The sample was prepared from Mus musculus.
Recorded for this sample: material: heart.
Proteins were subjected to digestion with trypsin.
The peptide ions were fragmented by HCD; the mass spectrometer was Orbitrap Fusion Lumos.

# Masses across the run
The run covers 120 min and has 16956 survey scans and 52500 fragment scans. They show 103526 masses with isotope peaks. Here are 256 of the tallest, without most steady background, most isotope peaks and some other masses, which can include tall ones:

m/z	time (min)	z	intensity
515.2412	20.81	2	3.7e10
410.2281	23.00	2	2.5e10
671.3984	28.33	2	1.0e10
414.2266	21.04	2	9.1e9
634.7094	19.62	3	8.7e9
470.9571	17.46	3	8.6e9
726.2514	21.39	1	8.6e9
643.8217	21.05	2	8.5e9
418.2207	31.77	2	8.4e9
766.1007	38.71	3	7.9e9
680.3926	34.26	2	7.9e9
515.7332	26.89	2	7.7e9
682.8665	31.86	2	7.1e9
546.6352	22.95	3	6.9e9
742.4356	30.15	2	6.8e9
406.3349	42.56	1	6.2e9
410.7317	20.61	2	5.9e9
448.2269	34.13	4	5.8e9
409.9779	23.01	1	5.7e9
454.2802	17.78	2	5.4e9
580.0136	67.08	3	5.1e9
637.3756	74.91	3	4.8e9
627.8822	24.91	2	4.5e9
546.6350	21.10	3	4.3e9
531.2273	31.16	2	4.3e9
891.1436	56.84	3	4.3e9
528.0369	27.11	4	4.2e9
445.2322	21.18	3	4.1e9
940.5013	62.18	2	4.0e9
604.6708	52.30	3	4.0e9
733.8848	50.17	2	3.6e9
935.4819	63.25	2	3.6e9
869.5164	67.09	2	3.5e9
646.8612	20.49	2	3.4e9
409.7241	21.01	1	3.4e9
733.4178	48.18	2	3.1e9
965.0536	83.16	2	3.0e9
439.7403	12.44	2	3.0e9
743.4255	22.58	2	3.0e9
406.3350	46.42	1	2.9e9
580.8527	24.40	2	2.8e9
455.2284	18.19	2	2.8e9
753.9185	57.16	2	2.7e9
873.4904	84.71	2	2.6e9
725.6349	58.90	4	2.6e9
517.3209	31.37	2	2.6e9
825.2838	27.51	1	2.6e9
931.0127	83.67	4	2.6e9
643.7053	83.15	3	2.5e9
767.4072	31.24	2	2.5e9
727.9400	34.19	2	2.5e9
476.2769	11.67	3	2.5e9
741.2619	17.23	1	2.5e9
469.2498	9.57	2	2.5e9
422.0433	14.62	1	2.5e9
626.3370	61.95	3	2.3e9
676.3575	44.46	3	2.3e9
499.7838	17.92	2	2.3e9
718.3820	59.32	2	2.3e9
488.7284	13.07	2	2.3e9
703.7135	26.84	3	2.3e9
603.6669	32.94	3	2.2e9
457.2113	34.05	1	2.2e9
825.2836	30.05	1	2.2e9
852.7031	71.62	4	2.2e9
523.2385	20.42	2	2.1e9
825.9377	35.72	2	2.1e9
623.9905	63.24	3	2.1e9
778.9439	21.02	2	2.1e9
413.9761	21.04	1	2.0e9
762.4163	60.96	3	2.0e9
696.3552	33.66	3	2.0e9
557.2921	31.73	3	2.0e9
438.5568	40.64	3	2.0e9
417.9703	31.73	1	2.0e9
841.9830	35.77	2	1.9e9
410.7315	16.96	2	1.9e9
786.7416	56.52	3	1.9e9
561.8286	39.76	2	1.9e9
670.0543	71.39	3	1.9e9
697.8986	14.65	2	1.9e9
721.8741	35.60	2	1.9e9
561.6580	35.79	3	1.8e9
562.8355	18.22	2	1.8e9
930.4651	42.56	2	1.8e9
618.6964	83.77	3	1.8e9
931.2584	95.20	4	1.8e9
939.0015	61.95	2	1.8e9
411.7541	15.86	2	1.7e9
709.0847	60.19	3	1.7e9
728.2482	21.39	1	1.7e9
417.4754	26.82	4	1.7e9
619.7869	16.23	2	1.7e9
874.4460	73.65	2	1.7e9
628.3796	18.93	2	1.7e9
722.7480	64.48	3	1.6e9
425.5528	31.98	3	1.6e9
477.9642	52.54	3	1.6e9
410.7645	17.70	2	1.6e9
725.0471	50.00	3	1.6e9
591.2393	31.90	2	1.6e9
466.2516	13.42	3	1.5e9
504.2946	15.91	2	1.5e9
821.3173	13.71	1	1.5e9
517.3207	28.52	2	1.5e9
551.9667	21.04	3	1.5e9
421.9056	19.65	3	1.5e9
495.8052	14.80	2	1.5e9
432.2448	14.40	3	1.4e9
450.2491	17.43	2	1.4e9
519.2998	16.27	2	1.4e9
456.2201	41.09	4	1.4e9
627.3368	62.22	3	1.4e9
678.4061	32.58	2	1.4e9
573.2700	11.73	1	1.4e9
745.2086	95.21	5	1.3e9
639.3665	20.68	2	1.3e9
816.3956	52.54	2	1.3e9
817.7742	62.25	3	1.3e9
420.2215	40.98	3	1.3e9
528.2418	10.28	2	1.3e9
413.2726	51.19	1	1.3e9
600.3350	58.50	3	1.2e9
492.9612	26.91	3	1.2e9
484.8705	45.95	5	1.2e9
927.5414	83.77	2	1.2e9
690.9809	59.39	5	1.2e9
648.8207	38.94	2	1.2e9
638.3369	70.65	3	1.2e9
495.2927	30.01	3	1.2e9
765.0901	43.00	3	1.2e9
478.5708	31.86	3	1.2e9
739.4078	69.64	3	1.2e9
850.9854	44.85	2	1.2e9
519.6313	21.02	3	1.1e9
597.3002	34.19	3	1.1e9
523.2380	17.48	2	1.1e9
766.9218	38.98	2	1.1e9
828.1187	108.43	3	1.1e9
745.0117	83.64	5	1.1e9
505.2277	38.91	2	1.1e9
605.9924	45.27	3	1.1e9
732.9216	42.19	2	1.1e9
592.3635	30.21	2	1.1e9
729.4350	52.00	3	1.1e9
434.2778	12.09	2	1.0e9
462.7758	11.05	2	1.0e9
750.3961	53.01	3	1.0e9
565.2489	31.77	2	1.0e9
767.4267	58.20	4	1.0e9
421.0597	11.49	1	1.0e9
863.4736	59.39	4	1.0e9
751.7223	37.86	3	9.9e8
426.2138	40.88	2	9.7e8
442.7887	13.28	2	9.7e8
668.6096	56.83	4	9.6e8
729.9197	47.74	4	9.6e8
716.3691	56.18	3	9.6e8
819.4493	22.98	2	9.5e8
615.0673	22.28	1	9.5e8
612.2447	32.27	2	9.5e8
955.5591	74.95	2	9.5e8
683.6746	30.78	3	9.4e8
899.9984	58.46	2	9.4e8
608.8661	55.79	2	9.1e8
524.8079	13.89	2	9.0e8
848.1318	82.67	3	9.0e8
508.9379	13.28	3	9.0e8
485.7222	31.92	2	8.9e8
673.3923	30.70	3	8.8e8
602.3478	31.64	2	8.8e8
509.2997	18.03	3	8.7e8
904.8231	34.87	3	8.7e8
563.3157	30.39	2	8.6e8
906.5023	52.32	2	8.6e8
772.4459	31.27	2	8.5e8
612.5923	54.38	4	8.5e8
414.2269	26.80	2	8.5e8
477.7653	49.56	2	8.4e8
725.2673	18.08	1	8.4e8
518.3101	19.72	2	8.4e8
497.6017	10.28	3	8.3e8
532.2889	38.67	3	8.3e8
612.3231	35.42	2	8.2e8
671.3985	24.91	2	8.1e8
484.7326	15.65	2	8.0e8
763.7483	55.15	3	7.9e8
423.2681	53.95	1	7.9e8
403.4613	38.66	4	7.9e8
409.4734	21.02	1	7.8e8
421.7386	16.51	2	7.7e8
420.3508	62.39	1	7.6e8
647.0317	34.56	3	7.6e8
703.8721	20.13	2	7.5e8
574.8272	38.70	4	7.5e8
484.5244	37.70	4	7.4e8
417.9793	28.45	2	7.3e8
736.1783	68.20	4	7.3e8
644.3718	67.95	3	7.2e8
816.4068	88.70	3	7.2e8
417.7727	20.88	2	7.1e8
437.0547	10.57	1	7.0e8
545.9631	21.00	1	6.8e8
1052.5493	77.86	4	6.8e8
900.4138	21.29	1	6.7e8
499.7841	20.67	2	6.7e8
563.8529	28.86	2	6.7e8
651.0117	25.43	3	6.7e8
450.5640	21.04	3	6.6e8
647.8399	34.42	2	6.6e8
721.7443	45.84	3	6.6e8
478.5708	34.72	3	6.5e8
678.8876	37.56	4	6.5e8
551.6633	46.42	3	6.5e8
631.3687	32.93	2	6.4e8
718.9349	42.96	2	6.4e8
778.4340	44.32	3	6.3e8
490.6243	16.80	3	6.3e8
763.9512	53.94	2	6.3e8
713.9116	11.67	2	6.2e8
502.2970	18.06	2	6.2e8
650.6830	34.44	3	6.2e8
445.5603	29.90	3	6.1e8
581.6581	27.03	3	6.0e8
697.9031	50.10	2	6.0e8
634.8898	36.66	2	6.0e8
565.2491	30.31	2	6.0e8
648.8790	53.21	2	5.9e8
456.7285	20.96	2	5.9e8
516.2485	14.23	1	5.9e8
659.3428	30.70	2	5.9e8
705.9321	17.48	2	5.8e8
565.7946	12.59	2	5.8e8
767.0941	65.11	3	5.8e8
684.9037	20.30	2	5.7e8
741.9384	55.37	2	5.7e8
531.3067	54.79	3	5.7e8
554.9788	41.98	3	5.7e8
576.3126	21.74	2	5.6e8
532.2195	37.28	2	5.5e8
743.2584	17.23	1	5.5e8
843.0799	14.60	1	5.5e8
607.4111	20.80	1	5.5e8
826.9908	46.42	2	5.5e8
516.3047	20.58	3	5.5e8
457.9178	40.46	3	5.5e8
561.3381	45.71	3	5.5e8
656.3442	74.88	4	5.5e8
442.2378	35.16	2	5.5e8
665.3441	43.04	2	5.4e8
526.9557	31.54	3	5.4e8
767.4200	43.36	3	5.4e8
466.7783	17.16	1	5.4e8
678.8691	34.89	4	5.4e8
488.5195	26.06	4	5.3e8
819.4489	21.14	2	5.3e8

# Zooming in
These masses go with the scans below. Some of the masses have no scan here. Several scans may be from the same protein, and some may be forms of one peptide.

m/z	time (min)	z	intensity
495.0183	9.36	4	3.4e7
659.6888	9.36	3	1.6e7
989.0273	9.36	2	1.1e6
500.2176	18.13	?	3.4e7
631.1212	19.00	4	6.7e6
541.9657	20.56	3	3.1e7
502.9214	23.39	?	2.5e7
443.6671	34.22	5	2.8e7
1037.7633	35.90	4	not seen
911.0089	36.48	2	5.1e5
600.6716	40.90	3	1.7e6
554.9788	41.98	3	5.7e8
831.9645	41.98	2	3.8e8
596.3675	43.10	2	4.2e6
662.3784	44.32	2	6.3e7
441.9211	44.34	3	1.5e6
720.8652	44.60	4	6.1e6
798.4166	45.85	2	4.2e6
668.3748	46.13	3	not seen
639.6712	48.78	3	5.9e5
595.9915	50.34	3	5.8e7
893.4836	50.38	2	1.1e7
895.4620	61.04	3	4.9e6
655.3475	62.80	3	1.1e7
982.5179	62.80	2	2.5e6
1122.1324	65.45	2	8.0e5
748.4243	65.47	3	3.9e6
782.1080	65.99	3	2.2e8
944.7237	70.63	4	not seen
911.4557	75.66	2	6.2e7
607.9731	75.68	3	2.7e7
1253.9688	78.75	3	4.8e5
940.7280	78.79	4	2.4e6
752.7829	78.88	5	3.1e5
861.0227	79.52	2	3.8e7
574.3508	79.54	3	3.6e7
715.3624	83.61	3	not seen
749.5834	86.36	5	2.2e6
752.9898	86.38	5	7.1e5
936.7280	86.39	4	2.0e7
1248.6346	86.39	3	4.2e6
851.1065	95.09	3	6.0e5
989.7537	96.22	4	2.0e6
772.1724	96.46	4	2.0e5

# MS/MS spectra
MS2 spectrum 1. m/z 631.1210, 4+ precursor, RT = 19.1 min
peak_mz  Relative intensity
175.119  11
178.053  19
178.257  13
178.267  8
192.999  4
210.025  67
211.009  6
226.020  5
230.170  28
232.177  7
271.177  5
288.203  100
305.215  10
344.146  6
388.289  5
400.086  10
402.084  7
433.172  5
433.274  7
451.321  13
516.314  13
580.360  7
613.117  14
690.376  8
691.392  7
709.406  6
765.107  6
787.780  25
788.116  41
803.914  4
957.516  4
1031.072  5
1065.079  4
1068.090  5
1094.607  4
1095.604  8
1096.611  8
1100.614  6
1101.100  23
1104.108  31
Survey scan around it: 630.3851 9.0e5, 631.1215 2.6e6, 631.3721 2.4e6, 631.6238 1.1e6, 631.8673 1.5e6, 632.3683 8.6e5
Rank 1: (tmtpro)-QQEK(tmtpro)EEK(tmtpro)EEK(tmtpro)
Estimated probability: 90%
Ion assignments:
305.215 → intact tag
433.274 → b1
451.321 → y1
580.360 → y2
690.376 → b3
691.392 → y3-H2O
709.406 → y3

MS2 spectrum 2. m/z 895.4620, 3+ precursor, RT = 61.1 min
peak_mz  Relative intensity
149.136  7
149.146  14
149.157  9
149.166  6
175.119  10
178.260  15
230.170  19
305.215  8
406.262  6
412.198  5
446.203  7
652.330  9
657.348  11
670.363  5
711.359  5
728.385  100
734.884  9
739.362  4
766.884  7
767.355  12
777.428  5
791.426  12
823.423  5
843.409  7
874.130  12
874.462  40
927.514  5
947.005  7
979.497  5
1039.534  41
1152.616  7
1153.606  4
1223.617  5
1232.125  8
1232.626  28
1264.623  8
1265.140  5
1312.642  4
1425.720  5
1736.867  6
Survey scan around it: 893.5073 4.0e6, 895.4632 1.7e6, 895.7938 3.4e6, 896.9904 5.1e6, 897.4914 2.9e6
Rank 1: (tmtpro)-TMDDM(ox)GK(tmtpro)EIPVDAPWQAR
Estimated probability: 99%
Ion assignments:
175.119 → y1
305.215 → intact tag
406.262 → b1
412.198 → int. PWQ
652.330 → b3
657.348 → y5
711.359 → y6-NH3
728.385 → y6
739.362 → a4
766.884 → b8(2+)
767.355 → b4
823.423 → b9(2+)
843.409 → y7
874.130 → precursor-CH4SO(3+)
1039.534 → y9
1152.616 → y10
1264.623 → y11-NH3

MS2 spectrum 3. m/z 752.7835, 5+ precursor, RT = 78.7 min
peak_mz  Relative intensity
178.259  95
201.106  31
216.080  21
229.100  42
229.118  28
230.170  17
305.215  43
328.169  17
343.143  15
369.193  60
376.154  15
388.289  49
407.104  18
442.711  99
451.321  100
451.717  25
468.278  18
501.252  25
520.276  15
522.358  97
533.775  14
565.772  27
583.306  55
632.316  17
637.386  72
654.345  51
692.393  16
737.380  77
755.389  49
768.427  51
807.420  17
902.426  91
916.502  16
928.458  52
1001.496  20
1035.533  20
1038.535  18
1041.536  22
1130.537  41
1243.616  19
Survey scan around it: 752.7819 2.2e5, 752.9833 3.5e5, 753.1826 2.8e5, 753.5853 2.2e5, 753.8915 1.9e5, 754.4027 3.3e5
Rank 1: (tmtpro)-YDATM(ox)VEINPMVEDSDGK(tmtpro)VLC(cam)MDAK(tmtpro)
Estimated probability: 99%
Ion assignments:
201.106 → int. PM-CO
229.100 → int. PM
229.118 → int. VE
305.215 → intact tag
328.169 → int. PMV
343.143 → int. NPM
376.154 → int. M(ox)VE
407.104 → int. C(cam)MD
451.321 → y1
468.278 → b1
522.358 → y2
583.306 → b2
637.386 → y3
654.345 → b3
692.393 → int. SDGK(tmtpro)
737.380 → b4-H2O
755.389 → b4
768.427 → y4
902.426 → b5
916.502 → y11(2+)
928.458 → y5
1001.496 → b6
1038.535 → y13(2+)
1041.536 → y6
1130.537 → b7
1243.616 → b8

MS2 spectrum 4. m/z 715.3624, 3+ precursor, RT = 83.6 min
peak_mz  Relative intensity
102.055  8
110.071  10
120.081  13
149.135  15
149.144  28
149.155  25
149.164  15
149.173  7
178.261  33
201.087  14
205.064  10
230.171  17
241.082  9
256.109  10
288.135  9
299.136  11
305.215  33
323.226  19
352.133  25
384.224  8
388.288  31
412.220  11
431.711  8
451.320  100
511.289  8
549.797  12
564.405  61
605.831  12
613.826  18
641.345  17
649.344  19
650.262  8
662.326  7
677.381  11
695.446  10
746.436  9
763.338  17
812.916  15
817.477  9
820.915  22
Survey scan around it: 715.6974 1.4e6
Rank 1: M(ox)GFPSNIVDSAAENMIK(tmtpro)
Estimated probability: 90%
Ion assignments:
102.055 → immonium E
120.081 → immonium F
205.064 → b2
288.135 → b3-CH4SO
299.136 → int. PSN
305.215 → intact tag
352.133 → b3
412.220 → int. PSNI
451.320 → y1
511.289 → int. PSNIV
564.405 → y2
650.262 → b6
695.446 → y3
763.338 → b7

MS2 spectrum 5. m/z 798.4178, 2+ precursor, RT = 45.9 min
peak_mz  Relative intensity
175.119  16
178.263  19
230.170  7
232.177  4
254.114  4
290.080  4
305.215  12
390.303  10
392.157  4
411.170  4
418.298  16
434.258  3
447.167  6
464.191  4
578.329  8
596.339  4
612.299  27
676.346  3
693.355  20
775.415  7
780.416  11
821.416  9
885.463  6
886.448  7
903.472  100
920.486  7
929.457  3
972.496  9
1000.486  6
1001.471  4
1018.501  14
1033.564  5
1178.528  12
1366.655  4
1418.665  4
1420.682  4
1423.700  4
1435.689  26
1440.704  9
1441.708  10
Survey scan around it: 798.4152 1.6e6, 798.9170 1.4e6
Rank 1: (tmtpro)-IC(cam)N(deam)QVLVC(cam)ER
Estimated probability: 99%
Ion assignments:
175.119 → y1
290.080 → int. C(cam)E
305.215 → intact tag
390.303 → a1
418.298 → b1
447.167 → y3-NH3
464.191 → y3
578.329 → b2
676.346 → y5
693.355 → b3
775.415 → y6
821.416 → b4
885.463 → y7-H2O
886.448 → y7-NH3
903.472 → y7
920.486 → b5
1000.486 → y8-H2O
1001.471 → y8-NH3
1018.501 → y8
1033.564 → b6
1178.528 → y9

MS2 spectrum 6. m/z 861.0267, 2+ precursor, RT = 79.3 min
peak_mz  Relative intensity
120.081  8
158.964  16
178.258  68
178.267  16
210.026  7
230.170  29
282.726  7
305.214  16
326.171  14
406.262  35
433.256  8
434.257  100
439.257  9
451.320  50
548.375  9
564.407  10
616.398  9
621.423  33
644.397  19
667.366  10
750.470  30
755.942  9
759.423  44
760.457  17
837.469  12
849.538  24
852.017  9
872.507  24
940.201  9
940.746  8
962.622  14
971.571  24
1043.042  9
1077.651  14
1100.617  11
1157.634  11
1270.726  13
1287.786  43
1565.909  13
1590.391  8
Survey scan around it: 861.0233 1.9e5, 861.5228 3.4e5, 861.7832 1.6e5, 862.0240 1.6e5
Rank 1: (tmtpro)-EPIDIVEGIK(tmtpro)
Estimated probability: 90%
Ion assignments:
305.214 → intact tag
326.171 → int. PID
406.262 → a1
434.257 → b1
439.257 → int. PIDI
451.320 → y1
564.407 → y2
616.398 → a3
621.423 → y3
644.397 → b3
667.366 → int. PIDIVE
750.470 → y4
759.423 → b4
849.538 → y5
852.017 → precursor-H2O(2+)
872.507 → b5
962.622 → y6
971.571 → b6
1077.651 → y7
1100.617 → b7
1157.634 → b8
1270.726 → b9
1287.786 → y9

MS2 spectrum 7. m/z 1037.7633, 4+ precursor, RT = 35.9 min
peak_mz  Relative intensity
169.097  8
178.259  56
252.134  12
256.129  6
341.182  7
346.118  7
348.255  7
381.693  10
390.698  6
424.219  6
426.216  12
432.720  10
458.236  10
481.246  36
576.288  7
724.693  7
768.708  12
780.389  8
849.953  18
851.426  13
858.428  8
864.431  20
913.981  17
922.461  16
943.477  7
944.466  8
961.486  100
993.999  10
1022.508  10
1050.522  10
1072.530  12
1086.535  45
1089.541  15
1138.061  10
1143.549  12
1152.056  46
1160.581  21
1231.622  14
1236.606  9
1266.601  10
Rank 1: (tmtpro)-GGMTEAAQTDK(tmtpro)QC(cam)GQMPATATTAAAQPPTAHGPER as its M+1 isotope
Estimated probability: 99%
Ion assignments:
169.097 → int. PA
341.182 → int. PATA
346.118 → int. QC(cam)G
424.219 → int. QPPT
432.720 → y8(2+)
458.236 → y4
481.246 → y9(2+)
780.389 → b5
849.953 → b11(2+)
851.426 → b6
864.431 → y8
913.981 → b12(2+)
922.461 → b7
943.477 → y9-H2O
944.466 → y9-NH3
961.486 → y9
993.999 → b13(2+)
1022.508 → b14(2+)
1050.522 → b8
1086.535 → b15(2+)
1089.541 → y10
1143.549 → y11-NH3
1152.056 → b16(2+)
1160.581 → y11
1231.622 → y12
1266.601 → b10

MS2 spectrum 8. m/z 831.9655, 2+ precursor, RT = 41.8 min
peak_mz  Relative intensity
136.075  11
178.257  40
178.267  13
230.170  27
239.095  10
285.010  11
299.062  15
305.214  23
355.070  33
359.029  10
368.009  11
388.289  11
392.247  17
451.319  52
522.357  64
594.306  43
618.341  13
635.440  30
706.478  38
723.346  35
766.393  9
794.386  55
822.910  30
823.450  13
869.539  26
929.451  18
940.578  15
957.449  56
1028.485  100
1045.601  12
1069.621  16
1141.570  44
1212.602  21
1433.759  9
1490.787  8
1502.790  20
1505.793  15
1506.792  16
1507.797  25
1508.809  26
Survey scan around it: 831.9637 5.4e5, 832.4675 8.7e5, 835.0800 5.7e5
Rank 1: (tmtpro)-SSDEAYAIAK(tmtpro)
Estimated probability: 99%
Ion assignments:
136.075 → immonium Y
305.214 → intact tag
392.247 → b1
451.319 → y1
522.357 → y2
594.306 → b3
635.440 → y3
706.478 → y4
723.346 → b4
766.393 → a5
794.386 → b5
823.450 → precursor-NH3(2+)
869.539 → y5
929.451 → a6
940.578 → y6
957.449 → b6
1028.485 → b7
1069.621 → y7
1141.570 → b8
1212.602 → b9

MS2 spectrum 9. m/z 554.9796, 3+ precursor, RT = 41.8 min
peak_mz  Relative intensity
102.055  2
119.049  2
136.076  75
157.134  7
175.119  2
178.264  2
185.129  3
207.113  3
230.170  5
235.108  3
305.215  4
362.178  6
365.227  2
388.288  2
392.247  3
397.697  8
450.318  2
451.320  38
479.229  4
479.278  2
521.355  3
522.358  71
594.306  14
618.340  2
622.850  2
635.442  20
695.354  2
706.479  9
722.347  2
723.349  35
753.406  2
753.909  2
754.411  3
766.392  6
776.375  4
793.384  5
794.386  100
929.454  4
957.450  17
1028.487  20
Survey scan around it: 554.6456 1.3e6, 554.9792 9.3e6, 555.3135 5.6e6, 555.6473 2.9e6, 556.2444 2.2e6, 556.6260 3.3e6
Same neutral mass as scan 8, in a different charge state and at about the same time. Shared peaks include that scan's b4, b5, b6, b7, y1, y2, y3 and y4.
Rank 1: (tmtpro)-SSDEAYAIAK(tmtpro)
Estimated probability: 99%
Ion assignments:
102.055 → immonium E
136.076 → immonium Y
157.134 → int. AI-CO
185.129 → int. AI
207.113 → int. AY-CO
235.108 → int. AY
305.215 → intact tag
392.247 → b1
451.320 → y1
479.278 → b2
522.358 → y2
594.306 → b3
635.442 → y3
695.354 → a4
706.479 → y4
723.349 → b4
766.392 → a5
776.375 → b5-H2O
794.386 → b5
929.454 → a6
957.450 → b6
1028.487 → b7

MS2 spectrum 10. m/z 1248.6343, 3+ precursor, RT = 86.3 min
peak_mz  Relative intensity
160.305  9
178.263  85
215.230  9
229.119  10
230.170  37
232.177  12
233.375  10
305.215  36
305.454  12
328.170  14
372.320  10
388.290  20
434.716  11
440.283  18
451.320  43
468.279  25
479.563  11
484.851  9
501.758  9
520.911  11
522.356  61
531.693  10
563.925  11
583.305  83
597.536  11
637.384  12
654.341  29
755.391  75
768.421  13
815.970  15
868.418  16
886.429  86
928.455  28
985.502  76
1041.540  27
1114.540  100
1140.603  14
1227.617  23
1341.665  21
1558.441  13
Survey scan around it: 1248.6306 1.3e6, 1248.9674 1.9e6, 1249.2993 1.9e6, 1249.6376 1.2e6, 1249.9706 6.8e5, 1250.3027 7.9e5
Against scan 3, the neutral mass is about 16.00 Da lighter. Recurring here: scan 3's b3, b4, y1, y2, y3, y4, y5 and y6. Moved by the same mass: that scan's b5 to 886.429, b6 to 985.502, b7 to 1114.540, b8 to 1227.617.
Rank 1: (tmtpro)-YDATMVEINPMVEDSDGK(tmtpro)VLC(cam)MDAK(tmtpro)
Estimated probability: 99%
Ion assignments:
229.119 → int. VE
305.215 → intact tag
328.170 → int. PMV
440.283 → a1
451.320 → y1
468.279 → b1
522.356 → y2
583.305 → b2
637.384 → y3
654.341 → b3
755.391 → b4
768.421 → y4
868.418 → b5-H2O
886.429 → b5
928.455 → y5
985.502 → b6
1041.540 → y6
1114.540 → b7
1140.603 → y7
1227.617 → b8
1341.665 → b9

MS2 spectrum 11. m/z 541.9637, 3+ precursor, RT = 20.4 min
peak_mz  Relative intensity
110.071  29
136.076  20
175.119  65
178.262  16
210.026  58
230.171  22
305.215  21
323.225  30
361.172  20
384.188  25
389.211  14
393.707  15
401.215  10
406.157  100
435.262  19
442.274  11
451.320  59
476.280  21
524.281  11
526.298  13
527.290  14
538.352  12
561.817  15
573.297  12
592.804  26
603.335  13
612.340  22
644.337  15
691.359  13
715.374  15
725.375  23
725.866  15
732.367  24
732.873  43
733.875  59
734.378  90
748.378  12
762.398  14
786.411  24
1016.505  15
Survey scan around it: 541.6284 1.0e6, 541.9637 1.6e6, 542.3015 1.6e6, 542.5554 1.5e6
Rank 1: (tmtpro)-FRTEAAAATPQ(deam)R
Estimated probability: 98%
Ion assignments:
175.119 → y1
305.215 → intact tag
384.188 → y3-NH3
393.707 → y8(2+)
401.215 → y3
526.298 → b7(2+)
561.817 → b8(2+)
573.297 → y5
603.335 → b9-H2O(2+)
612.340 → b9(2+)
644.337 → y6
715.374 → y7
786.411 → y8
1016.505 → y10

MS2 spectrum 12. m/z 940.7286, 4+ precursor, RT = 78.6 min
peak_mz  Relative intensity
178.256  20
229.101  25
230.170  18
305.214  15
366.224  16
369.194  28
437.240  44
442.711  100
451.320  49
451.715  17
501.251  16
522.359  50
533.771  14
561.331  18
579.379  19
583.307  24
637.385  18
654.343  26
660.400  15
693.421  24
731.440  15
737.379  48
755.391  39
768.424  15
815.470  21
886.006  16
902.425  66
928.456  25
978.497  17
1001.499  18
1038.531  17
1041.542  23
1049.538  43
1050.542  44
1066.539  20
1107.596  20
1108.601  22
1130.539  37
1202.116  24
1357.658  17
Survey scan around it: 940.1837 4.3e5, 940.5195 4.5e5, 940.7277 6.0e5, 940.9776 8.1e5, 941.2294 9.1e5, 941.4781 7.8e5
Same neutral mass as scan 3, at another charge and at about the same time. The peaks in common include scan 3's b7, y1, y2, y3, y4, y5, y6 and y13(2+).
Rank 1: (tmtpro)-YDATM(ox)VEINPMVEDSDGK(tmtpro)VLC(cam)MDAK(tmtpro)
Estimated probability: 99%
Ion assignments:
229.101 → int. PM
305.214 → intact tag
451.320 → y1
522.359 → y2
583.307 → b2
637.385 → y3
654.343 → b3
737.379 → b4-H2O
755.391 → b4
768.424 → y4
815.470 → y9(2+)
902.425 → b5
928.456 → y5
1001.499 → b6
1038.531 → y13(2+)
1041.542 → y6
1066.539 → b7-CH4SO
1130.539 → b7
1202.116 → y16(2+)
1357.658 → b9

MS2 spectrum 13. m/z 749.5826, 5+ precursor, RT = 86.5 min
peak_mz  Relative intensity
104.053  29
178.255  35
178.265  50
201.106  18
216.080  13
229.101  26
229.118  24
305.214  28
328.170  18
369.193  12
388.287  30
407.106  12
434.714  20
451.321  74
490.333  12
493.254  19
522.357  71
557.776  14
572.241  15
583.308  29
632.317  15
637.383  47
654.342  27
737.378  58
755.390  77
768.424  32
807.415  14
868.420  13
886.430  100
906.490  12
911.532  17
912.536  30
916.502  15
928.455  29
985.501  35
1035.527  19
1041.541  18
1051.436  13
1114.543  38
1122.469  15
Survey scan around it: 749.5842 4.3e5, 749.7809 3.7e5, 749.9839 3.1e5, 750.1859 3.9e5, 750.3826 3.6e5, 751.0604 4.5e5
Same neutral mass as scan 10, in a different charge state and at about the same time. Shared peaks include scan 10's b6, b7, y1, y2, y3, y4, y5 and y6.
Rank 1: (tmtpro)-YDATMVEINPMVEDSDGK(tmtpro)VLC(cam)MDAK(tmtpro)
Estimated probability: 99%
Ion assignments:
104.053 → immonium M
201.106 → int. PM-CO
229.101 → int. PM
229.118 → int. VE
305.214 → intact tag
328.170 → int. PMV
407.106 → int. C(cam)MD
451.321 → y1
490.333 → int. GK(tmtpro)
522.357 → y2
572.241 → int. PMVED
583.308 → b2
637.383 → y3
654.342 → b3
737.378 → b4-H2O
755.390 → b4
768.424 → y4
868.420 → b5-H2O
886.430 → b5
916.502 → y11(2+)
928.455 → y5
985.501 → b6
1041.541 → y6
1114.543 → b7

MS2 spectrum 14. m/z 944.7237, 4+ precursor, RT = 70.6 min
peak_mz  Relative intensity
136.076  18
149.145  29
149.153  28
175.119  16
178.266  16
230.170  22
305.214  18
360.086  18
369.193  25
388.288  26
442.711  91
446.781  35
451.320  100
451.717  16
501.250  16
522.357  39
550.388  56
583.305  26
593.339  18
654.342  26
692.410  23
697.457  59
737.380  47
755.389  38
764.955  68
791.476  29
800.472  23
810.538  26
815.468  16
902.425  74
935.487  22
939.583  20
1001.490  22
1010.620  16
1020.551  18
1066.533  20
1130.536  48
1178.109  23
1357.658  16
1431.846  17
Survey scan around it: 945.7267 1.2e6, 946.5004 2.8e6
Compared with scan 12, the neutral mass is about 15.98 Da heavier. Recurring here: scan 12's b4, b5, b6, b7, b9, y1, y2 and y9(2+).
Rank 1: (tmtpro)-YDATM(ox)VEINPM(ox)VEDSDGK(tmtpro)VLC(cam)MDAK(tmtpro)
Estimated probability: 55%
Other contenders: (tmtpro)-YDATM(ox)VEINPMVEDSDGK(tmtpro)VLC(cam)M(ox)DAK(tmtpro) (35%)
Ion assignments, assuming the first:
136.076 → immonium Y
305.214 → intact tag
451.320 → y1
522.357 → y2
583.305 → b2
654.342 → b3
737.380 → b4-H2O
755.389 → b4
815.468 → y9(2+)
902.425 → b5
1001.490 → b6
1066.533 → b7-CH4SO
1130.536 → b7
1357.658 → b9

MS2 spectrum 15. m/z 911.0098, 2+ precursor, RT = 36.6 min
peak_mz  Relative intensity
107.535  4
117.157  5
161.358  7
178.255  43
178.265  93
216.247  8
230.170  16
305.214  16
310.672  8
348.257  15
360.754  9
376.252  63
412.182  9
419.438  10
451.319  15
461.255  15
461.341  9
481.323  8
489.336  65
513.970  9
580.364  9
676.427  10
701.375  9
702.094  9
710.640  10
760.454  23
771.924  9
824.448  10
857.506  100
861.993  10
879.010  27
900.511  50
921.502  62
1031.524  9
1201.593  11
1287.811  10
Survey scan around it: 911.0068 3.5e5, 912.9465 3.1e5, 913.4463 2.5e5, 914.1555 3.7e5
Rank 1: (tmtpro)-ALPAQDPPM(ox)EK(tmtpro)
Estimated probability: 99%
Ion assignments:
305.214 → intact tag
348.257 → a1
376.252 → b1
412.182 → int. PAQD
451.319 → y1
461.255 → y5(2+)
461.341 → a2
489.336 → b2
580.364 → y2
760.454 → y4-CH4SO
824.448 → y4
857.506 → y5-CH4SO
879.010 → precursor-CH4SO(2+)
900.511 → b6
921.502 → y5

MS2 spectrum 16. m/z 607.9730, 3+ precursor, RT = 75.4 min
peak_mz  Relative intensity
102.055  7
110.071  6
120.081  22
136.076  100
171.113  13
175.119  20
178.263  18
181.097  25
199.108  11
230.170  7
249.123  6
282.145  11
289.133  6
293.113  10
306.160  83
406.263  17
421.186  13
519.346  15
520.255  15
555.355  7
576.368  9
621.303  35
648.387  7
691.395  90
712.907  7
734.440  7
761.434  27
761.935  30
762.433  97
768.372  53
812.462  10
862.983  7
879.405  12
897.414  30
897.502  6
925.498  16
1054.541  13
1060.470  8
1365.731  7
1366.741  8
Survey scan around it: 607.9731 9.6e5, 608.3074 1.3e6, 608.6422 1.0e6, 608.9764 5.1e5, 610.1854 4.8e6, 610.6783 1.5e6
Rank 1: (tmtpro)-TLGDAYEFTVDMR
Estimated probability: 99%
Ion assignments:
102.055 → immonium E
120.081 → immonium F
136.076 → immonium Y
171.113 → int. LG
175.119 → y1
249.123 → int. FT
289.133 → y2-NH3
293.113 → int. YE
306.160 → y2
406.263 → b1
421.186 → y3
519.346 → b2
520.255 → y4
576.368 → b3
621.303 → y5
691.395 → b4
734.440 → a5
762.433 → b5
768.372 → y6
879.405 → y7-H2O
897.414 → y7
897.502 → a6
925.498 → b6
1054.541 → b7
1060.470 → y8

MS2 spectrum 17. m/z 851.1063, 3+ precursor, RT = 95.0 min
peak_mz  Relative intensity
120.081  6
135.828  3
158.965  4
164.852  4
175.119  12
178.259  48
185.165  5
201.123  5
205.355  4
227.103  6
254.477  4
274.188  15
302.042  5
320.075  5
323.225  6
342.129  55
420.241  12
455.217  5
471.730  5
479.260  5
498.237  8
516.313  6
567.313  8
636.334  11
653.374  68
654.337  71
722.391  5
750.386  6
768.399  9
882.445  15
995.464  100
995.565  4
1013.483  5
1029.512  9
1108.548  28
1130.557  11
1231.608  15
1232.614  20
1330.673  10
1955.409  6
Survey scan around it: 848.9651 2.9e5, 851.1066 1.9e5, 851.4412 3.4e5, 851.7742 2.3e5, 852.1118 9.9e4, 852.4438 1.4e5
Rank 1: (tmtpro)-DFSPEDIIVTTFNN(deam)HIEVR
Estimated probability: 95%
Ion assignments:
120.081 → immonium F
175.119 → y1
201.123 → int. VT
227.103 → int. PE
274.188 → y2
342.129 → int. PED
420.241 → b1
455.217 → int. PEDI
479.260 → int. HIEV
516.313 → y4
567.313 → b2
636.334 → b3-H2O
653.374 → y5
654.337 → b3
722.391 → y12(2+)
750.386 → y6-H2O
768.399 → y6
882.445 → y7
995.464 → b6
1029.512 → y8
1108.548 → b7
1130.557 → y9
1231.608 → y10
1232.614 → y10+i
1330.673 → y11

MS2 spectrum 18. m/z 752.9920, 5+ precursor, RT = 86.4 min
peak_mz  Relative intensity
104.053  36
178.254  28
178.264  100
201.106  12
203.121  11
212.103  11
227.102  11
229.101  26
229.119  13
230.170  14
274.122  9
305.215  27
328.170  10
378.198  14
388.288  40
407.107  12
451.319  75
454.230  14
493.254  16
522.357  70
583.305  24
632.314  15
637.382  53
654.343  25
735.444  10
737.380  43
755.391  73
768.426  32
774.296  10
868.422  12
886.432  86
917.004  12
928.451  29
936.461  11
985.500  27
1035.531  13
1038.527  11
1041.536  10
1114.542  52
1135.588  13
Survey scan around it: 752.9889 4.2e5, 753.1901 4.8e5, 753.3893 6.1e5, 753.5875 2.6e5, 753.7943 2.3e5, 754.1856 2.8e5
Rank 1: (tmtpro)-YDATMVEINPM(ox)VEDSDGK(tmtpro)VLC(cam)MDAK(tmtpro) as its M+1 isotope
Estimated probability: 70%
Other contenders: (tmtpro)-YDATMVEINP(ox)MVEDSDGK(tmtpro)VLC(cam)MDAK(tmtpro) as its M+1 isotope (10%); (tmtpro)-YDATMVEIN(deam)PM(ox)VEDSDGK(tmtpro)VLC(cam)MDAK(tmtpro) (5%)
Ion assignments, assuming the first:
104.053 → immonium M
212.103 → int. NP
229.119 → int. VE
274.122 → int. LC(cam)
305.215 → intact tag
407.107 → int. C(cam)MD
451.319 → y1
454.230 → int. EINP
522.357 → y2
583.305 → b2
637.382 → y3
654.343 → b3
737.380 → b4-H2O
755.391 → b4
768.426 → y4
868.422 → b5-H2O
886.432 → b5
928.451 → y5
985.500 → b6
1038.527 → y13(2+)
1041.536 → y6
1114.542 → b7

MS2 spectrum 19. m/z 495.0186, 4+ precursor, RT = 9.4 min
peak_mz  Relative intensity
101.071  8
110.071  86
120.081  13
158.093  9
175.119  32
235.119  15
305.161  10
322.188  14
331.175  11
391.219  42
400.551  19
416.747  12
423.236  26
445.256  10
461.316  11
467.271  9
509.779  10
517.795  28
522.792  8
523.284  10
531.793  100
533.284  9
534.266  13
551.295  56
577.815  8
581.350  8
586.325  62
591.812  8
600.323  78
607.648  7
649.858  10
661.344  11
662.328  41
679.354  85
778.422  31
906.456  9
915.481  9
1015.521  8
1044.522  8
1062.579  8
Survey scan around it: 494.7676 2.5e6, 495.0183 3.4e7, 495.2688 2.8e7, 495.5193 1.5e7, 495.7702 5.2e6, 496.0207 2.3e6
Rank 1: (tmtpro)-RHPHTEHVQQTFR
Estimated probability: 99%
Ion assignments:
101.071 → immonium Q
110.071 → immonium H
120.081 → immonium F
158.093 → y1-NH3
175.119 → y1
235.119 → int. HP
305.161 → y2-NH3
322.188 → y2
331.175 → y5-H2O(2+)
400.551 → b7(3+)
416.747 → b4(2+)
423.236 → y3
461.316 → b1
467.271 → b5(2+)
522.792 → b6-H2O(2+)
523.284 → b6-NH3(2+)
531.793 → b6(2+)
533.284 → y4-H2O
534.266 → y4-NH3
551.295 → y4
581.350 → b2-NH3
591.812 → b7-NH3(2+)
600.323 → b7(2+)
649.858 → b8(2+)
661.344 → y5-H2O
662.328 → y5-NH3
679.354 → y5
778.422 → y6
915.481 → y7
1044.522 → y8
1062.579 → b6

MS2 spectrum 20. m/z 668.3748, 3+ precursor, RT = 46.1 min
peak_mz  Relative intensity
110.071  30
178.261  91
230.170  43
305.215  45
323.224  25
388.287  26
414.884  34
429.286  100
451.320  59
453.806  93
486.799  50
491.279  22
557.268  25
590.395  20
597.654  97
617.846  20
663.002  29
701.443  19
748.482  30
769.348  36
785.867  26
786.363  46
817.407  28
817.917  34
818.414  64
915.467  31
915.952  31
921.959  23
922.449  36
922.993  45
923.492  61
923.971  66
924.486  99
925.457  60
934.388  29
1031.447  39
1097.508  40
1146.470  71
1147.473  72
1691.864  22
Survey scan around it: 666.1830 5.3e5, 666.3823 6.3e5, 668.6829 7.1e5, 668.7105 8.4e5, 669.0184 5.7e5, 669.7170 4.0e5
Rank 1: (tmtpro)-ADQAYEDIRVSK(tmtpro)
Estimated probability: 90%
Ion assignments:
305.215 → intact tag
451.320 → y1
453.806 → y5(2+)
491.279 → b2
1097.508 → b7

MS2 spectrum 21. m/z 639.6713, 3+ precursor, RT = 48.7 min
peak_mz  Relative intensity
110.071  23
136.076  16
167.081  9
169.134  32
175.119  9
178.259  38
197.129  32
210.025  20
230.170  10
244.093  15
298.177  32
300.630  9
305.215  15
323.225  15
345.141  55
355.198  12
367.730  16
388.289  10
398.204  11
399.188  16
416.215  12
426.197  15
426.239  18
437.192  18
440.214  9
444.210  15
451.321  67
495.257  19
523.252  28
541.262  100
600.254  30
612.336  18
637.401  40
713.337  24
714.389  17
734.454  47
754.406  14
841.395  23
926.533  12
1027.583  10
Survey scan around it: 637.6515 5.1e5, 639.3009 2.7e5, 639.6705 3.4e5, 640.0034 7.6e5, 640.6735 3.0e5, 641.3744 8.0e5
Rank 1: HGNQYIQVNEPWK(tmtpro)
Estimated probability: 99%
Ion assignments:
110.071 → immonium H
136.076 → immonium Y
300.630 → b5(2+)
305.215 → intact tag
367.730 → y3(2+)
437.192 → b4
440.214 → int. VNEP
451.321 → y1
600.254 → b5
637.401 → y2
713.337 → b6
734.454 → y3
841.395 → b7

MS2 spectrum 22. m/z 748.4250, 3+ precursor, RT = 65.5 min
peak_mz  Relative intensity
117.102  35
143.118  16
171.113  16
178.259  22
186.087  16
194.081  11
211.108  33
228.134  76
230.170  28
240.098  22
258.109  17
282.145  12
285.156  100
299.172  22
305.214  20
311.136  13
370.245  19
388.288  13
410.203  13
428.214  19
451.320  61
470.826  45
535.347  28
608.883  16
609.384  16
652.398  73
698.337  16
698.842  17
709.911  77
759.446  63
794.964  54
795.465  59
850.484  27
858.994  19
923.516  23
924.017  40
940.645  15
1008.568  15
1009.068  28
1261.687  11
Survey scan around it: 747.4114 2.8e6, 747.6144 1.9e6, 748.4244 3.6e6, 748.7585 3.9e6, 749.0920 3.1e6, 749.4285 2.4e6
Rank 1: VQGLEQAVDSFEGK(tmtpro)K(tmtpro)
Estimated probability: 99%
Ion assignments:
143.118 → int. GL-CO
171.113 → int. GL
186.087 → int. QG
211.108 → b2-NH3
228.134 → b2
240.098 → int. EQ-H2O
258.109 → int. EQ
285.156 → b3
299.172 → int. QGL
305.214 → intact tag
428.214 → int. QGLE
451.320 → y1
470.826 → y3(2+)
535.347 → y4(2+)
608.883 → y5(2+)
609.384 → y5(2+)+i
652.398 → y6(2+)
709.911 → y7(2+)
759.446 → y8(2+)
794.964 → y9(2+)
795.465 → y9(2+)+i
850.484 → y10-NH3(2+)
858.994 → y10(2+)
923.516 → y11(2+)
924.017 → y11(2+)+i
940.645 → y3
1008.568 → y13(2+)
1009.068 → y13(2+)+i

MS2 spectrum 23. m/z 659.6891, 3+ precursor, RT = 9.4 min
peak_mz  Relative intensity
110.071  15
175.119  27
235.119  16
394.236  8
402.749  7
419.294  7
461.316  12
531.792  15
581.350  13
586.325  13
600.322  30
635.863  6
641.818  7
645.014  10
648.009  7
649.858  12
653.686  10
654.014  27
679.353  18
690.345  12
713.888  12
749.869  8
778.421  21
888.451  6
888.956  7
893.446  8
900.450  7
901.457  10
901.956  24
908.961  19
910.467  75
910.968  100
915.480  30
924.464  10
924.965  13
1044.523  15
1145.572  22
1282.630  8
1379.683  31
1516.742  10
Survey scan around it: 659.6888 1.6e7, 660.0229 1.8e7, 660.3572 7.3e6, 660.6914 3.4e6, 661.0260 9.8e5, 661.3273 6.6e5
The same neutral mass as scan 19, at another charge and at about the same time. Recurring here: scan 19's b6(2+), b7(2+), b8(2+), y1, y5, y6, y7 and y8.
Rank 1: (tmtpro)-RHPHTEHVQQTFR
Estimated probability: 99%
Ion assignments:
110.071 → immonium H
175.119 → y1
235.119 → int. HP
461.316 → b1
531.792 → b6(2+)
581.350 → b2-NH3
600.322 → b7(2+)
641.818 → y10(2+)
649.858 → b8(2+)
653.686 → precursor-H2O(3+)
654.014 → precursor-NH3(3+)
679.353 → y5
690.345 → y11(2+)
713.888 → b9(2+)
749.869 → y12-H2O(2+)
778.421 → y6
915.480 → y7
1044.523 → y8
1145.572 → y9
1282.630 → y10
1379.683 → y11
1516.742 → y12

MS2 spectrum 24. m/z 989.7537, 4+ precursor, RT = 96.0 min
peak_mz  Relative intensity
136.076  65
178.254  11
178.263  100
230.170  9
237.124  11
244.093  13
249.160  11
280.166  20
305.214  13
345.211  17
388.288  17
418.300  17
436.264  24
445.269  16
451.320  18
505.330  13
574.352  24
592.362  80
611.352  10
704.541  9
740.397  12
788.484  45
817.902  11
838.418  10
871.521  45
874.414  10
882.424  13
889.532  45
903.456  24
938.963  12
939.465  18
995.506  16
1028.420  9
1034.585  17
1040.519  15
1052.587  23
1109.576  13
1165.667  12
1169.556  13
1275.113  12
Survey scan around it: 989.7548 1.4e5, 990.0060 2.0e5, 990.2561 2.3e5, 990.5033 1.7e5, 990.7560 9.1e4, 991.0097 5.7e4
Rank 1: (tmtpro)-LSSPVTYIDQTDDNIIIETLNHEHYEC(cam)K(tmtpro)
Estimated probability: 99%
Ion assignments:
136.076 → immonium Y
244.093 → int. DQ
305.214 → intact tag
418.300 → b1
451.320 → y1
505.330 → b2
574.352 → b3-H2O
592.362 → b3
611.352 → y2
740.397 → y3
788.484 → b5
817.902 → y10(2+)
871.521 → b6-H2O
882.424 → y11(2+)
889.532 → b6
903.456 → y4
938.963 → y12(2+)
939.465 → y12(2+)+i
995.506 → y13(2+)
1034.585 → b7-H2O
1040.519 → y5
1052.587 → b7
1165.667 → b8
1169.556 → y6

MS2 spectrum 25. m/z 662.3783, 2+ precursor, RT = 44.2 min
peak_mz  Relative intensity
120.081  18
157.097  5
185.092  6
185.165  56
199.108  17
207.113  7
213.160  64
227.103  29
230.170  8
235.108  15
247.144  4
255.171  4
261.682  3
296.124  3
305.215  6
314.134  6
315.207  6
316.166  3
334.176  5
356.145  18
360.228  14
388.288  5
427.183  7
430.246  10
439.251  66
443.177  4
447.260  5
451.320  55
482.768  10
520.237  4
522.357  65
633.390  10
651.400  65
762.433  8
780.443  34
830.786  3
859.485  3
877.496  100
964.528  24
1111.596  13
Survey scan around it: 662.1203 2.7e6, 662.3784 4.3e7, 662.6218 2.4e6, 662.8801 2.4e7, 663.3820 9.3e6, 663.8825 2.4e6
Rank 1: IVFSPEEAK(tmtpro)
Estimated probability: 99%
Ion assignments:
120.081 → immonium F
157.097 → int. SP-CO
185.092 → int. SP
185.165 → a2
199.108 → int. PE-CO
207.113 → int. FS-CO
213.160 → b2
227.103 → int. PE
235.108 → int. FS
247.144 → int. VF
296.124 → int. SPE-H2O
305.215 → intact tag
314.134 → int. SPE
316.166 → int. VFS-H2O
334.176 → int. VFS
356.145 → int. PEE
360.228 → b3
427.183 → int. PEEA
430.246 → y5-H2O(2+)
439.251 → y5(2+)
443.177 → int. SPEE
447.260 → b4
451.320 → y1
482.768 → y6(2+)
522.357 → y2
633.390 → y3-H2O
651.400 → y3
762.433 → y4-H2O
780.443 → y4
859.485 → y5-H2O
877.496 → y5
964.528 → y6
1111.596 → y7

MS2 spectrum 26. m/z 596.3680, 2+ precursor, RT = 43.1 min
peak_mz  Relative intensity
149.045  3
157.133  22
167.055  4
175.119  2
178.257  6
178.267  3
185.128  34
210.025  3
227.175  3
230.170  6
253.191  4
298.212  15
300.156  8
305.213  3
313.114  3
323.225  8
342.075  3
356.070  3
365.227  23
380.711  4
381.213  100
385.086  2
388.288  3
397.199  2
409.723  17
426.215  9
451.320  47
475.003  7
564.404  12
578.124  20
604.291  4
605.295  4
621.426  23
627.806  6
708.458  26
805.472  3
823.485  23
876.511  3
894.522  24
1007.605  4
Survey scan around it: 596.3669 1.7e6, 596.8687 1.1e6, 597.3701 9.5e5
Rank 1: ALIADSGLK(tmtpro)
Estimated probability: 99%
Ion assignments:
157.133 → a2
185.128 → b2
227.175 → int. LI
298.212 → b3
300.156 → int. IAD
305.213 → intact tag
451.320 → y1
564.404 → y2
621.426 → y3
708.458 → y4
805.472 → y5-H2O
823.485 → y5
876.511 → y6-H2O
894.522 → y6
1007.605 → y7

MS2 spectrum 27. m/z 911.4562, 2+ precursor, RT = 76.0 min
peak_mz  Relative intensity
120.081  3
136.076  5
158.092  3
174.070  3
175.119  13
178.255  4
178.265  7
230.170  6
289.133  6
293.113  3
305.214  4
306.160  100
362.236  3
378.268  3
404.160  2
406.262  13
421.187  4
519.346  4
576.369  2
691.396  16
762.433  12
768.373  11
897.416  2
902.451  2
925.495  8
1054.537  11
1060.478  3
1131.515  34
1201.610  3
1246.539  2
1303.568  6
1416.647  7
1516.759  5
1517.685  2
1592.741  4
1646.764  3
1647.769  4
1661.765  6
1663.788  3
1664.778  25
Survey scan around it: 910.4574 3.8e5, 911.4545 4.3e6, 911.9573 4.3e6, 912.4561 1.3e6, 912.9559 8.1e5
Same neutral mass as scan 16, in a different charge state. The peaks in common include that scan's b6, b7, y1, y2, y3, y6, y7 and y8.
Rank 1: (tmtpro)-TLGDAYEFTVDMR
Estimated probability: 99%
Ion assignments:
120.081 → immonium F
136.076 → immonium Y
158.092 → y1-NH3
175.119 → y1
289.133 → y2-NH3
293.113 → int. YE
305.214 → intact tag
306.160 → y2
378.268 → a1
404.160 → y3-NH3
406.262 → b1
421.187 → y3
519.346 → b2
576.369 → b3
691.396 → b4
762.433 → b5
768.373 → y6
897.416 → y7
902.451 → precursor-H2O(2+)
925.495 → b6
1054.537 → b7
1060.478 → y8
1131.515 → y9
1201.610 → b8
1246.539 → y10
1303.568 → y11
1416.647 → y12
1516.759 → b11

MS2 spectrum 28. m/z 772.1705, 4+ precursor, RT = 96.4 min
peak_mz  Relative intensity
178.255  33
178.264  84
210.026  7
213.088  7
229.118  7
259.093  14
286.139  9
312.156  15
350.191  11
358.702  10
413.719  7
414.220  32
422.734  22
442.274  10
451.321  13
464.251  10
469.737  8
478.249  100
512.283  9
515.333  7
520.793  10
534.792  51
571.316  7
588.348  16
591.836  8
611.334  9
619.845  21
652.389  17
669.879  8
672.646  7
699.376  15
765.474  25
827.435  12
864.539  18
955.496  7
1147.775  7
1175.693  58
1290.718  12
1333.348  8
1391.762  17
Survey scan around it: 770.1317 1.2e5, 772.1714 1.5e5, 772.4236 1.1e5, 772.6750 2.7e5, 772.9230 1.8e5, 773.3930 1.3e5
Rank 1: (tmtpro)-HEQQQLLGVEEVTDPDVVLHNLLR
Estimated probability: 99%
Ion assignments:
213.088 → int. DP
229.118 → int. VE
259.093 → int. EE
286.139 → int. GVE
312.156 → int. PDV
350.191 → b3(2+)
414.220 → b4(2+)
442.274 → b1
469.737 → b5-NH3(2+)
478.249 → b5(2+)
515.333 → y4
534.792 → b6(2+)
571.316 → b2
588.348 → y10(2+)
611.334 → b8-NH3(2+)
619.845 → b8(2+)
652.389 → y5
699.376 → b3
765.474 → y6
827.435 → b4
864.539 → y7
955.496 → b5
1175.693 → y10
1290.718 → y11
1391.762 → y12

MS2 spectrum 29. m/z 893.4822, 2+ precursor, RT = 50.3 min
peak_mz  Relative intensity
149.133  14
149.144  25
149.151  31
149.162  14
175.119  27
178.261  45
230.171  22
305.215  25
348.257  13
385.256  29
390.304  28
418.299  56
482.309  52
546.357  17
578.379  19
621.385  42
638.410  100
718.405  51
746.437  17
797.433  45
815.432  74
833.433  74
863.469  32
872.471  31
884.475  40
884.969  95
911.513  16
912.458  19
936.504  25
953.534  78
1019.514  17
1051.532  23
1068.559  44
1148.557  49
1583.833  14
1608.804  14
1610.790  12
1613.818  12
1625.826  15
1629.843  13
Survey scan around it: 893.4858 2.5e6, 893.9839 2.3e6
Rank 1: (tmtpro)-IQGDDWEPRPLR
Estimated probability: 99%
Ion assignments:
175.119 → y1
305.215 → intact tag
385.256 → y3
390.304 → a1
418.299 → b1
546.357 → b2
621.385 → y5-NH3
638.410 → y5
718.405 → b4
833.433 → b5
884.475 → precursor-H2O(2+)
884.969 → precursor-NH3(2+)
936.504 → y7-NH3
953.534 → y7
1019.514 → b6
1051.532 → y8-NH3
1068.559 → y8
1148.557 → b7

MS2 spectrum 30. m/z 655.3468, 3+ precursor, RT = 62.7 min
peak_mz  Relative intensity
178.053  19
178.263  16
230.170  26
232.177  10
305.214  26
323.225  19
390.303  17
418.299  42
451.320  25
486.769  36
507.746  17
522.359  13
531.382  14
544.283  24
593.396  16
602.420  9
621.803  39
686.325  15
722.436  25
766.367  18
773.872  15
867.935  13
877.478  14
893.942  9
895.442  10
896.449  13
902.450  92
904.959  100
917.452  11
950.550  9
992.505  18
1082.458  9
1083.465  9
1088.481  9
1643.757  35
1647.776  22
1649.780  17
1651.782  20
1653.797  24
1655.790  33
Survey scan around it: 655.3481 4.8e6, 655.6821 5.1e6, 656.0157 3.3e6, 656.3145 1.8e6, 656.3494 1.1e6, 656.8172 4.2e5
Rank 1: (tmtpro)-ILAC(cam)DDLDEAAK(tmtpro) + a sodium ion in place of a proton (+21.982 Da) (site open)
Estimated probability: 90%
Ion assignments:
305.214 → intact tag
390.303 → a1
418.299 → b1
451.320 → y1
486.769 → y6(2+)
522.359 → y2
531.382 → b2
544.283 → y7(2+)
593.396 → y3
602.420 → b3
722.436 → y4
773.872 → y11(2+)
877.478 → b5
992.505 → b6

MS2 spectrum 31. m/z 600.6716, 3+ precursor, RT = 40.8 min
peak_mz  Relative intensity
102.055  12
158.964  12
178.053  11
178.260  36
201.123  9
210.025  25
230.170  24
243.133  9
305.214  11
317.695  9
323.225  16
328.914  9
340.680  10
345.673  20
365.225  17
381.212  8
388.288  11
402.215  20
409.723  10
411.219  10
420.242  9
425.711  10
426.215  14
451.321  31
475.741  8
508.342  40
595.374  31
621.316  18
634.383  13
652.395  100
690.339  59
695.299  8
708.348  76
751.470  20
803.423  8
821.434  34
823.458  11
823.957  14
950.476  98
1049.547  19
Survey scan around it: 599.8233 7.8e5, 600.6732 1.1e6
Rank 1: (tmtpro)-DGSGSIEVVGSGK(tmtpro)
Estimated probability: 99%
Ion assignments:
102.055 → immonium E
201.123 → int. SI
243.133 → int. IE
305.214 → intact tag
317.695 → y4-H2O(2+)
420.242 → b1
451.321 → y1
508.342 → y2
595.374 → y3
621.316 → b4
634.383 → y4-H2O
652.395 → y4
690.339 → b5-H2O
708.348 → b5
751.470 → y5
803.423 → b6-H2O
821.434 → b6
950.476 → b7
1049.547 → b8

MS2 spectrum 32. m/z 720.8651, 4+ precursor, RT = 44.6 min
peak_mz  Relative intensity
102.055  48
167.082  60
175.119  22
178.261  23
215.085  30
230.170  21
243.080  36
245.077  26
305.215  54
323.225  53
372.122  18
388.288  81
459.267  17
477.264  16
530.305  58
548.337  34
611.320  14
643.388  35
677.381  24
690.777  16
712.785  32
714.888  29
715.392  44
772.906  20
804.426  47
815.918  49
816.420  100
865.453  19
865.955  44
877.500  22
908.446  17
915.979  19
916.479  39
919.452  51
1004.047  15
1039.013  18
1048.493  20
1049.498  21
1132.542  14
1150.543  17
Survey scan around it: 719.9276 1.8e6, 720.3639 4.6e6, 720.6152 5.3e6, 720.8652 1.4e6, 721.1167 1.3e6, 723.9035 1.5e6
Rank 1: unidentified

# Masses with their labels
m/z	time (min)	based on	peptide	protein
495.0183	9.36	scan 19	(tmtpro)-RHPHTEHVQQTFR	Hspb7
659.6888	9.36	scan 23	(tmtpro)-RHPHTEHVQQTFR	Hspb7
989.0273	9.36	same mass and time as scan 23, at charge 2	(tmtpro)-RHPHTEHVQQTFR	Hspb7
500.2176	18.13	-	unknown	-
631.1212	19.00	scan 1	(tmtpro)-QQEK(tmtpro)EEK(tmtpro)EEK(tmtpro)	Psme1
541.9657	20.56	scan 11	(tmtpro)-FRTEAAAATPQ(deam)R	Bag3
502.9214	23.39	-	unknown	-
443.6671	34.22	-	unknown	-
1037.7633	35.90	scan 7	(tmtpro)-GGMTEAAQTDK(tmtpro)QC(cam)GQMPATATTAAAQPPTAHGPER as its M+1 isotope	Bag3
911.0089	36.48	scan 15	(tmtpro)-ALPAQDPPM(ox)EK(tmtpro)	Hspb7
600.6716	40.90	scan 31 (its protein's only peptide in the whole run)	(tmtpro)-DGSGSIEVVGSGK(tmtpro)	Ifi204 (rests on one peptide)
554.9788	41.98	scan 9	(tmtpro)-SSDEAYAIAK(tmtpro)	Sucla2
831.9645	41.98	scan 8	(tmtpro)-SSDEAYAIAK(tmtpro)	Sucla2
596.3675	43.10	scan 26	ALIADSGLK(tmtpro)	Sucla2
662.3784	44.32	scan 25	IVFSPEEAK(tmtpro)	Sucla2
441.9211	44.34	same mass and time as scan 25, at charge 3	IVFSPEEAK(tmtpro)	Sucla2
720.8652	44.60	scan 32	unknown	-
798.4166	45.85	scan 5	(tmtpro)-IC(cam)N(deam)QVLVC(cam)ER	Sucla2
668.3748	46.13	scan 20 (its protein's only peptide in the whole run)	(tmtpro)-ADQAYEDIRVSK(tmtpro)	Coro6 (rests on one peptide)
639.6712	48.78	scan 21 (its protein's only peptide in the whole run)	HGNQYIQVNEPWK(tmtpro)	Mars1 (rests on one peptide)
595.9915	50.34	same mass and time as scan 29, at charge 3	(tmtpro)-IQGDDWEPRPLR	Bag3
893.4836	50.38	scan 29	(tmtpro)-IQGDDWEPRPLR	Bag3
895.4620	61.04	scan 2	(tmtpro)-TMDDM(ox)GK(tmtpro)EIPVDAPWQAR	Maoa
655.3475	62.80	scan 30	(tmtpro)-ILAC(cam)DDLDEAAK(tmtpro) with a sodium ion in place of a proton (+21.982 Da); the site is not settled	Sucla2
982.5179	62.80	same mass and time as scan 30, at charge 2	(tmtpro)-ILAC(cam)DDLDEAAK(tmtpro), carrying a sodium ion in place of a proton (+21.982 Da) at an undetermined site	Sucla2
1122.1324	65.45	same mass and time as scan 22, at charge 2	VQGLEQAVDSFEGK(tmtpro)K(tmtpro)	Bag3
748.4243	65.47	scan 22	VQGLEQAVDSFEGK(tmtpro)K(tmtpro)	Bag3
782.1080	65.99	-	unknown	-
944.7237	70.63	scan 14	(tmtpro)-YDATM(ox)VEINPM(ox)VEDSDGK(tmtpro)VLC(cam)MDAK(tmtpro) (site uncertain)	Sucla2
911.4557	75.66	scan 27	(tmtpro)-TLGDAYEFTVDMR	Hspb7
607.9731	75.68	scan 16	(tmtpro)-TLGDAYEFTVDMR	Hspb7
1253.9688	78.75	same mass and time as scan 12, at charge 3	(tmtpro)-YDATM(ox)VEINPMVEDSDGK(tmtpro)VLC(cam)MDAK(tmtpro)	Sucla2
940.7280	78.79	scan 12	(tmtpro)-YDATM(ox)VEINPMVEDSDGK(tmtpro)VLC(cam)MDAK(tmtpro)	Sucla2
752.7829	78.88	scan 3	(tmtpro)-YDATM(ox)VEINPMVEDSDGK(tmtpro)VLC(cam)MDAK(tmtpro)	Sucla2
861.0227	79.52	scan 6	(tmtpro)-EPIDIVEGIK(tmtpro)	Sucla2
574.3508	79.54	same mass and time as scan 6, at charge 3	(tmtpro)-EPIDIVEGIK(tmtpro)	Sucla2
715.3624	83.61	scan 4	M(ox)GFPSNIVDSAAENMIK(tmtpro)	Sucla2
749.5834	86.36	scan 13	(tmtpro)-YDATMVEINPMVEDSDGK(tmtpro)VLC(cam)MDAK(tmtpro)	Sucla2
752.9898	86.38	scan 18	(tmtpro)-YDATMVEINPM(ox)VEDSDGK(tmtpro)VLC(cam)MDAK(tmtpro) as its M+1 isotope (modification uncertain)	Sucla2
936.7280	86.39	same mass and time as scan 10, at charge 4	(tmtpro)-YDATMVEINPMVEDSDGK(tmtpro)VLC(cam)MDAK(tmtpro)	Sucla2
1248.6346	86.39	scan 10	(tmtpro)-YDATMVEINPMVEDSDGK(tmtpro)VLC(cam)MDAK(tmtpro)	Sucla2
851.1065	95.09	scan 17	(tmtpro)-DFSPEDIIVTTFNN(deam)HIEVR	Hspb7
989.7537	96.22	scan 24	(tmtpro)-LSSPVTYIDQTDDNIIIETLNHEHYEC(cam)K(tmtpro)	Maoa
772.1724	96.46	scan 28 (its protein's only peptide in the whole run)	(tmtpro)-HEQQQLLGVEEVTDPDVVLHNLLR	Vcpip1 (rests on one peptide)

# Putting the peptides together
- Scans 2 and 24: 2 peptides of Amine oxidase [flavin-containing] A (Maoa, Q64133). These scans cover residues 130-147 and 240-267 of its 526 residues.
- Scans 3, 4, 5, 6, 8, 9, 10, 12, 13, 14, 18, 25, 26 and 30: 8 peptides of Succinate--CoA ligase [ADP-forming] subunit beta, mitochondrial (Sucla2, Q9Z2I9). These scans cover residues 79-88, 121-129, 151-160, 206-215, 226-242, 250-274 and 418-438 of its 463 residues.
- Scans 7, 11, 22 and 29: 4 peptides of BAG family molecular chaperone regulator 3 (Bag3, Q9JLV1). These scans cover residues 124-135, 142-176, 256-267 and 437-451 of its 577 residues.
- Scans 15, 16, 17, 19, 23 and 27: 4 peptides of Heat shock protein beta-7 (Hspb7, P35385). These scans cover residues 32-42, 76-107 and 152-164 of its 169 residues.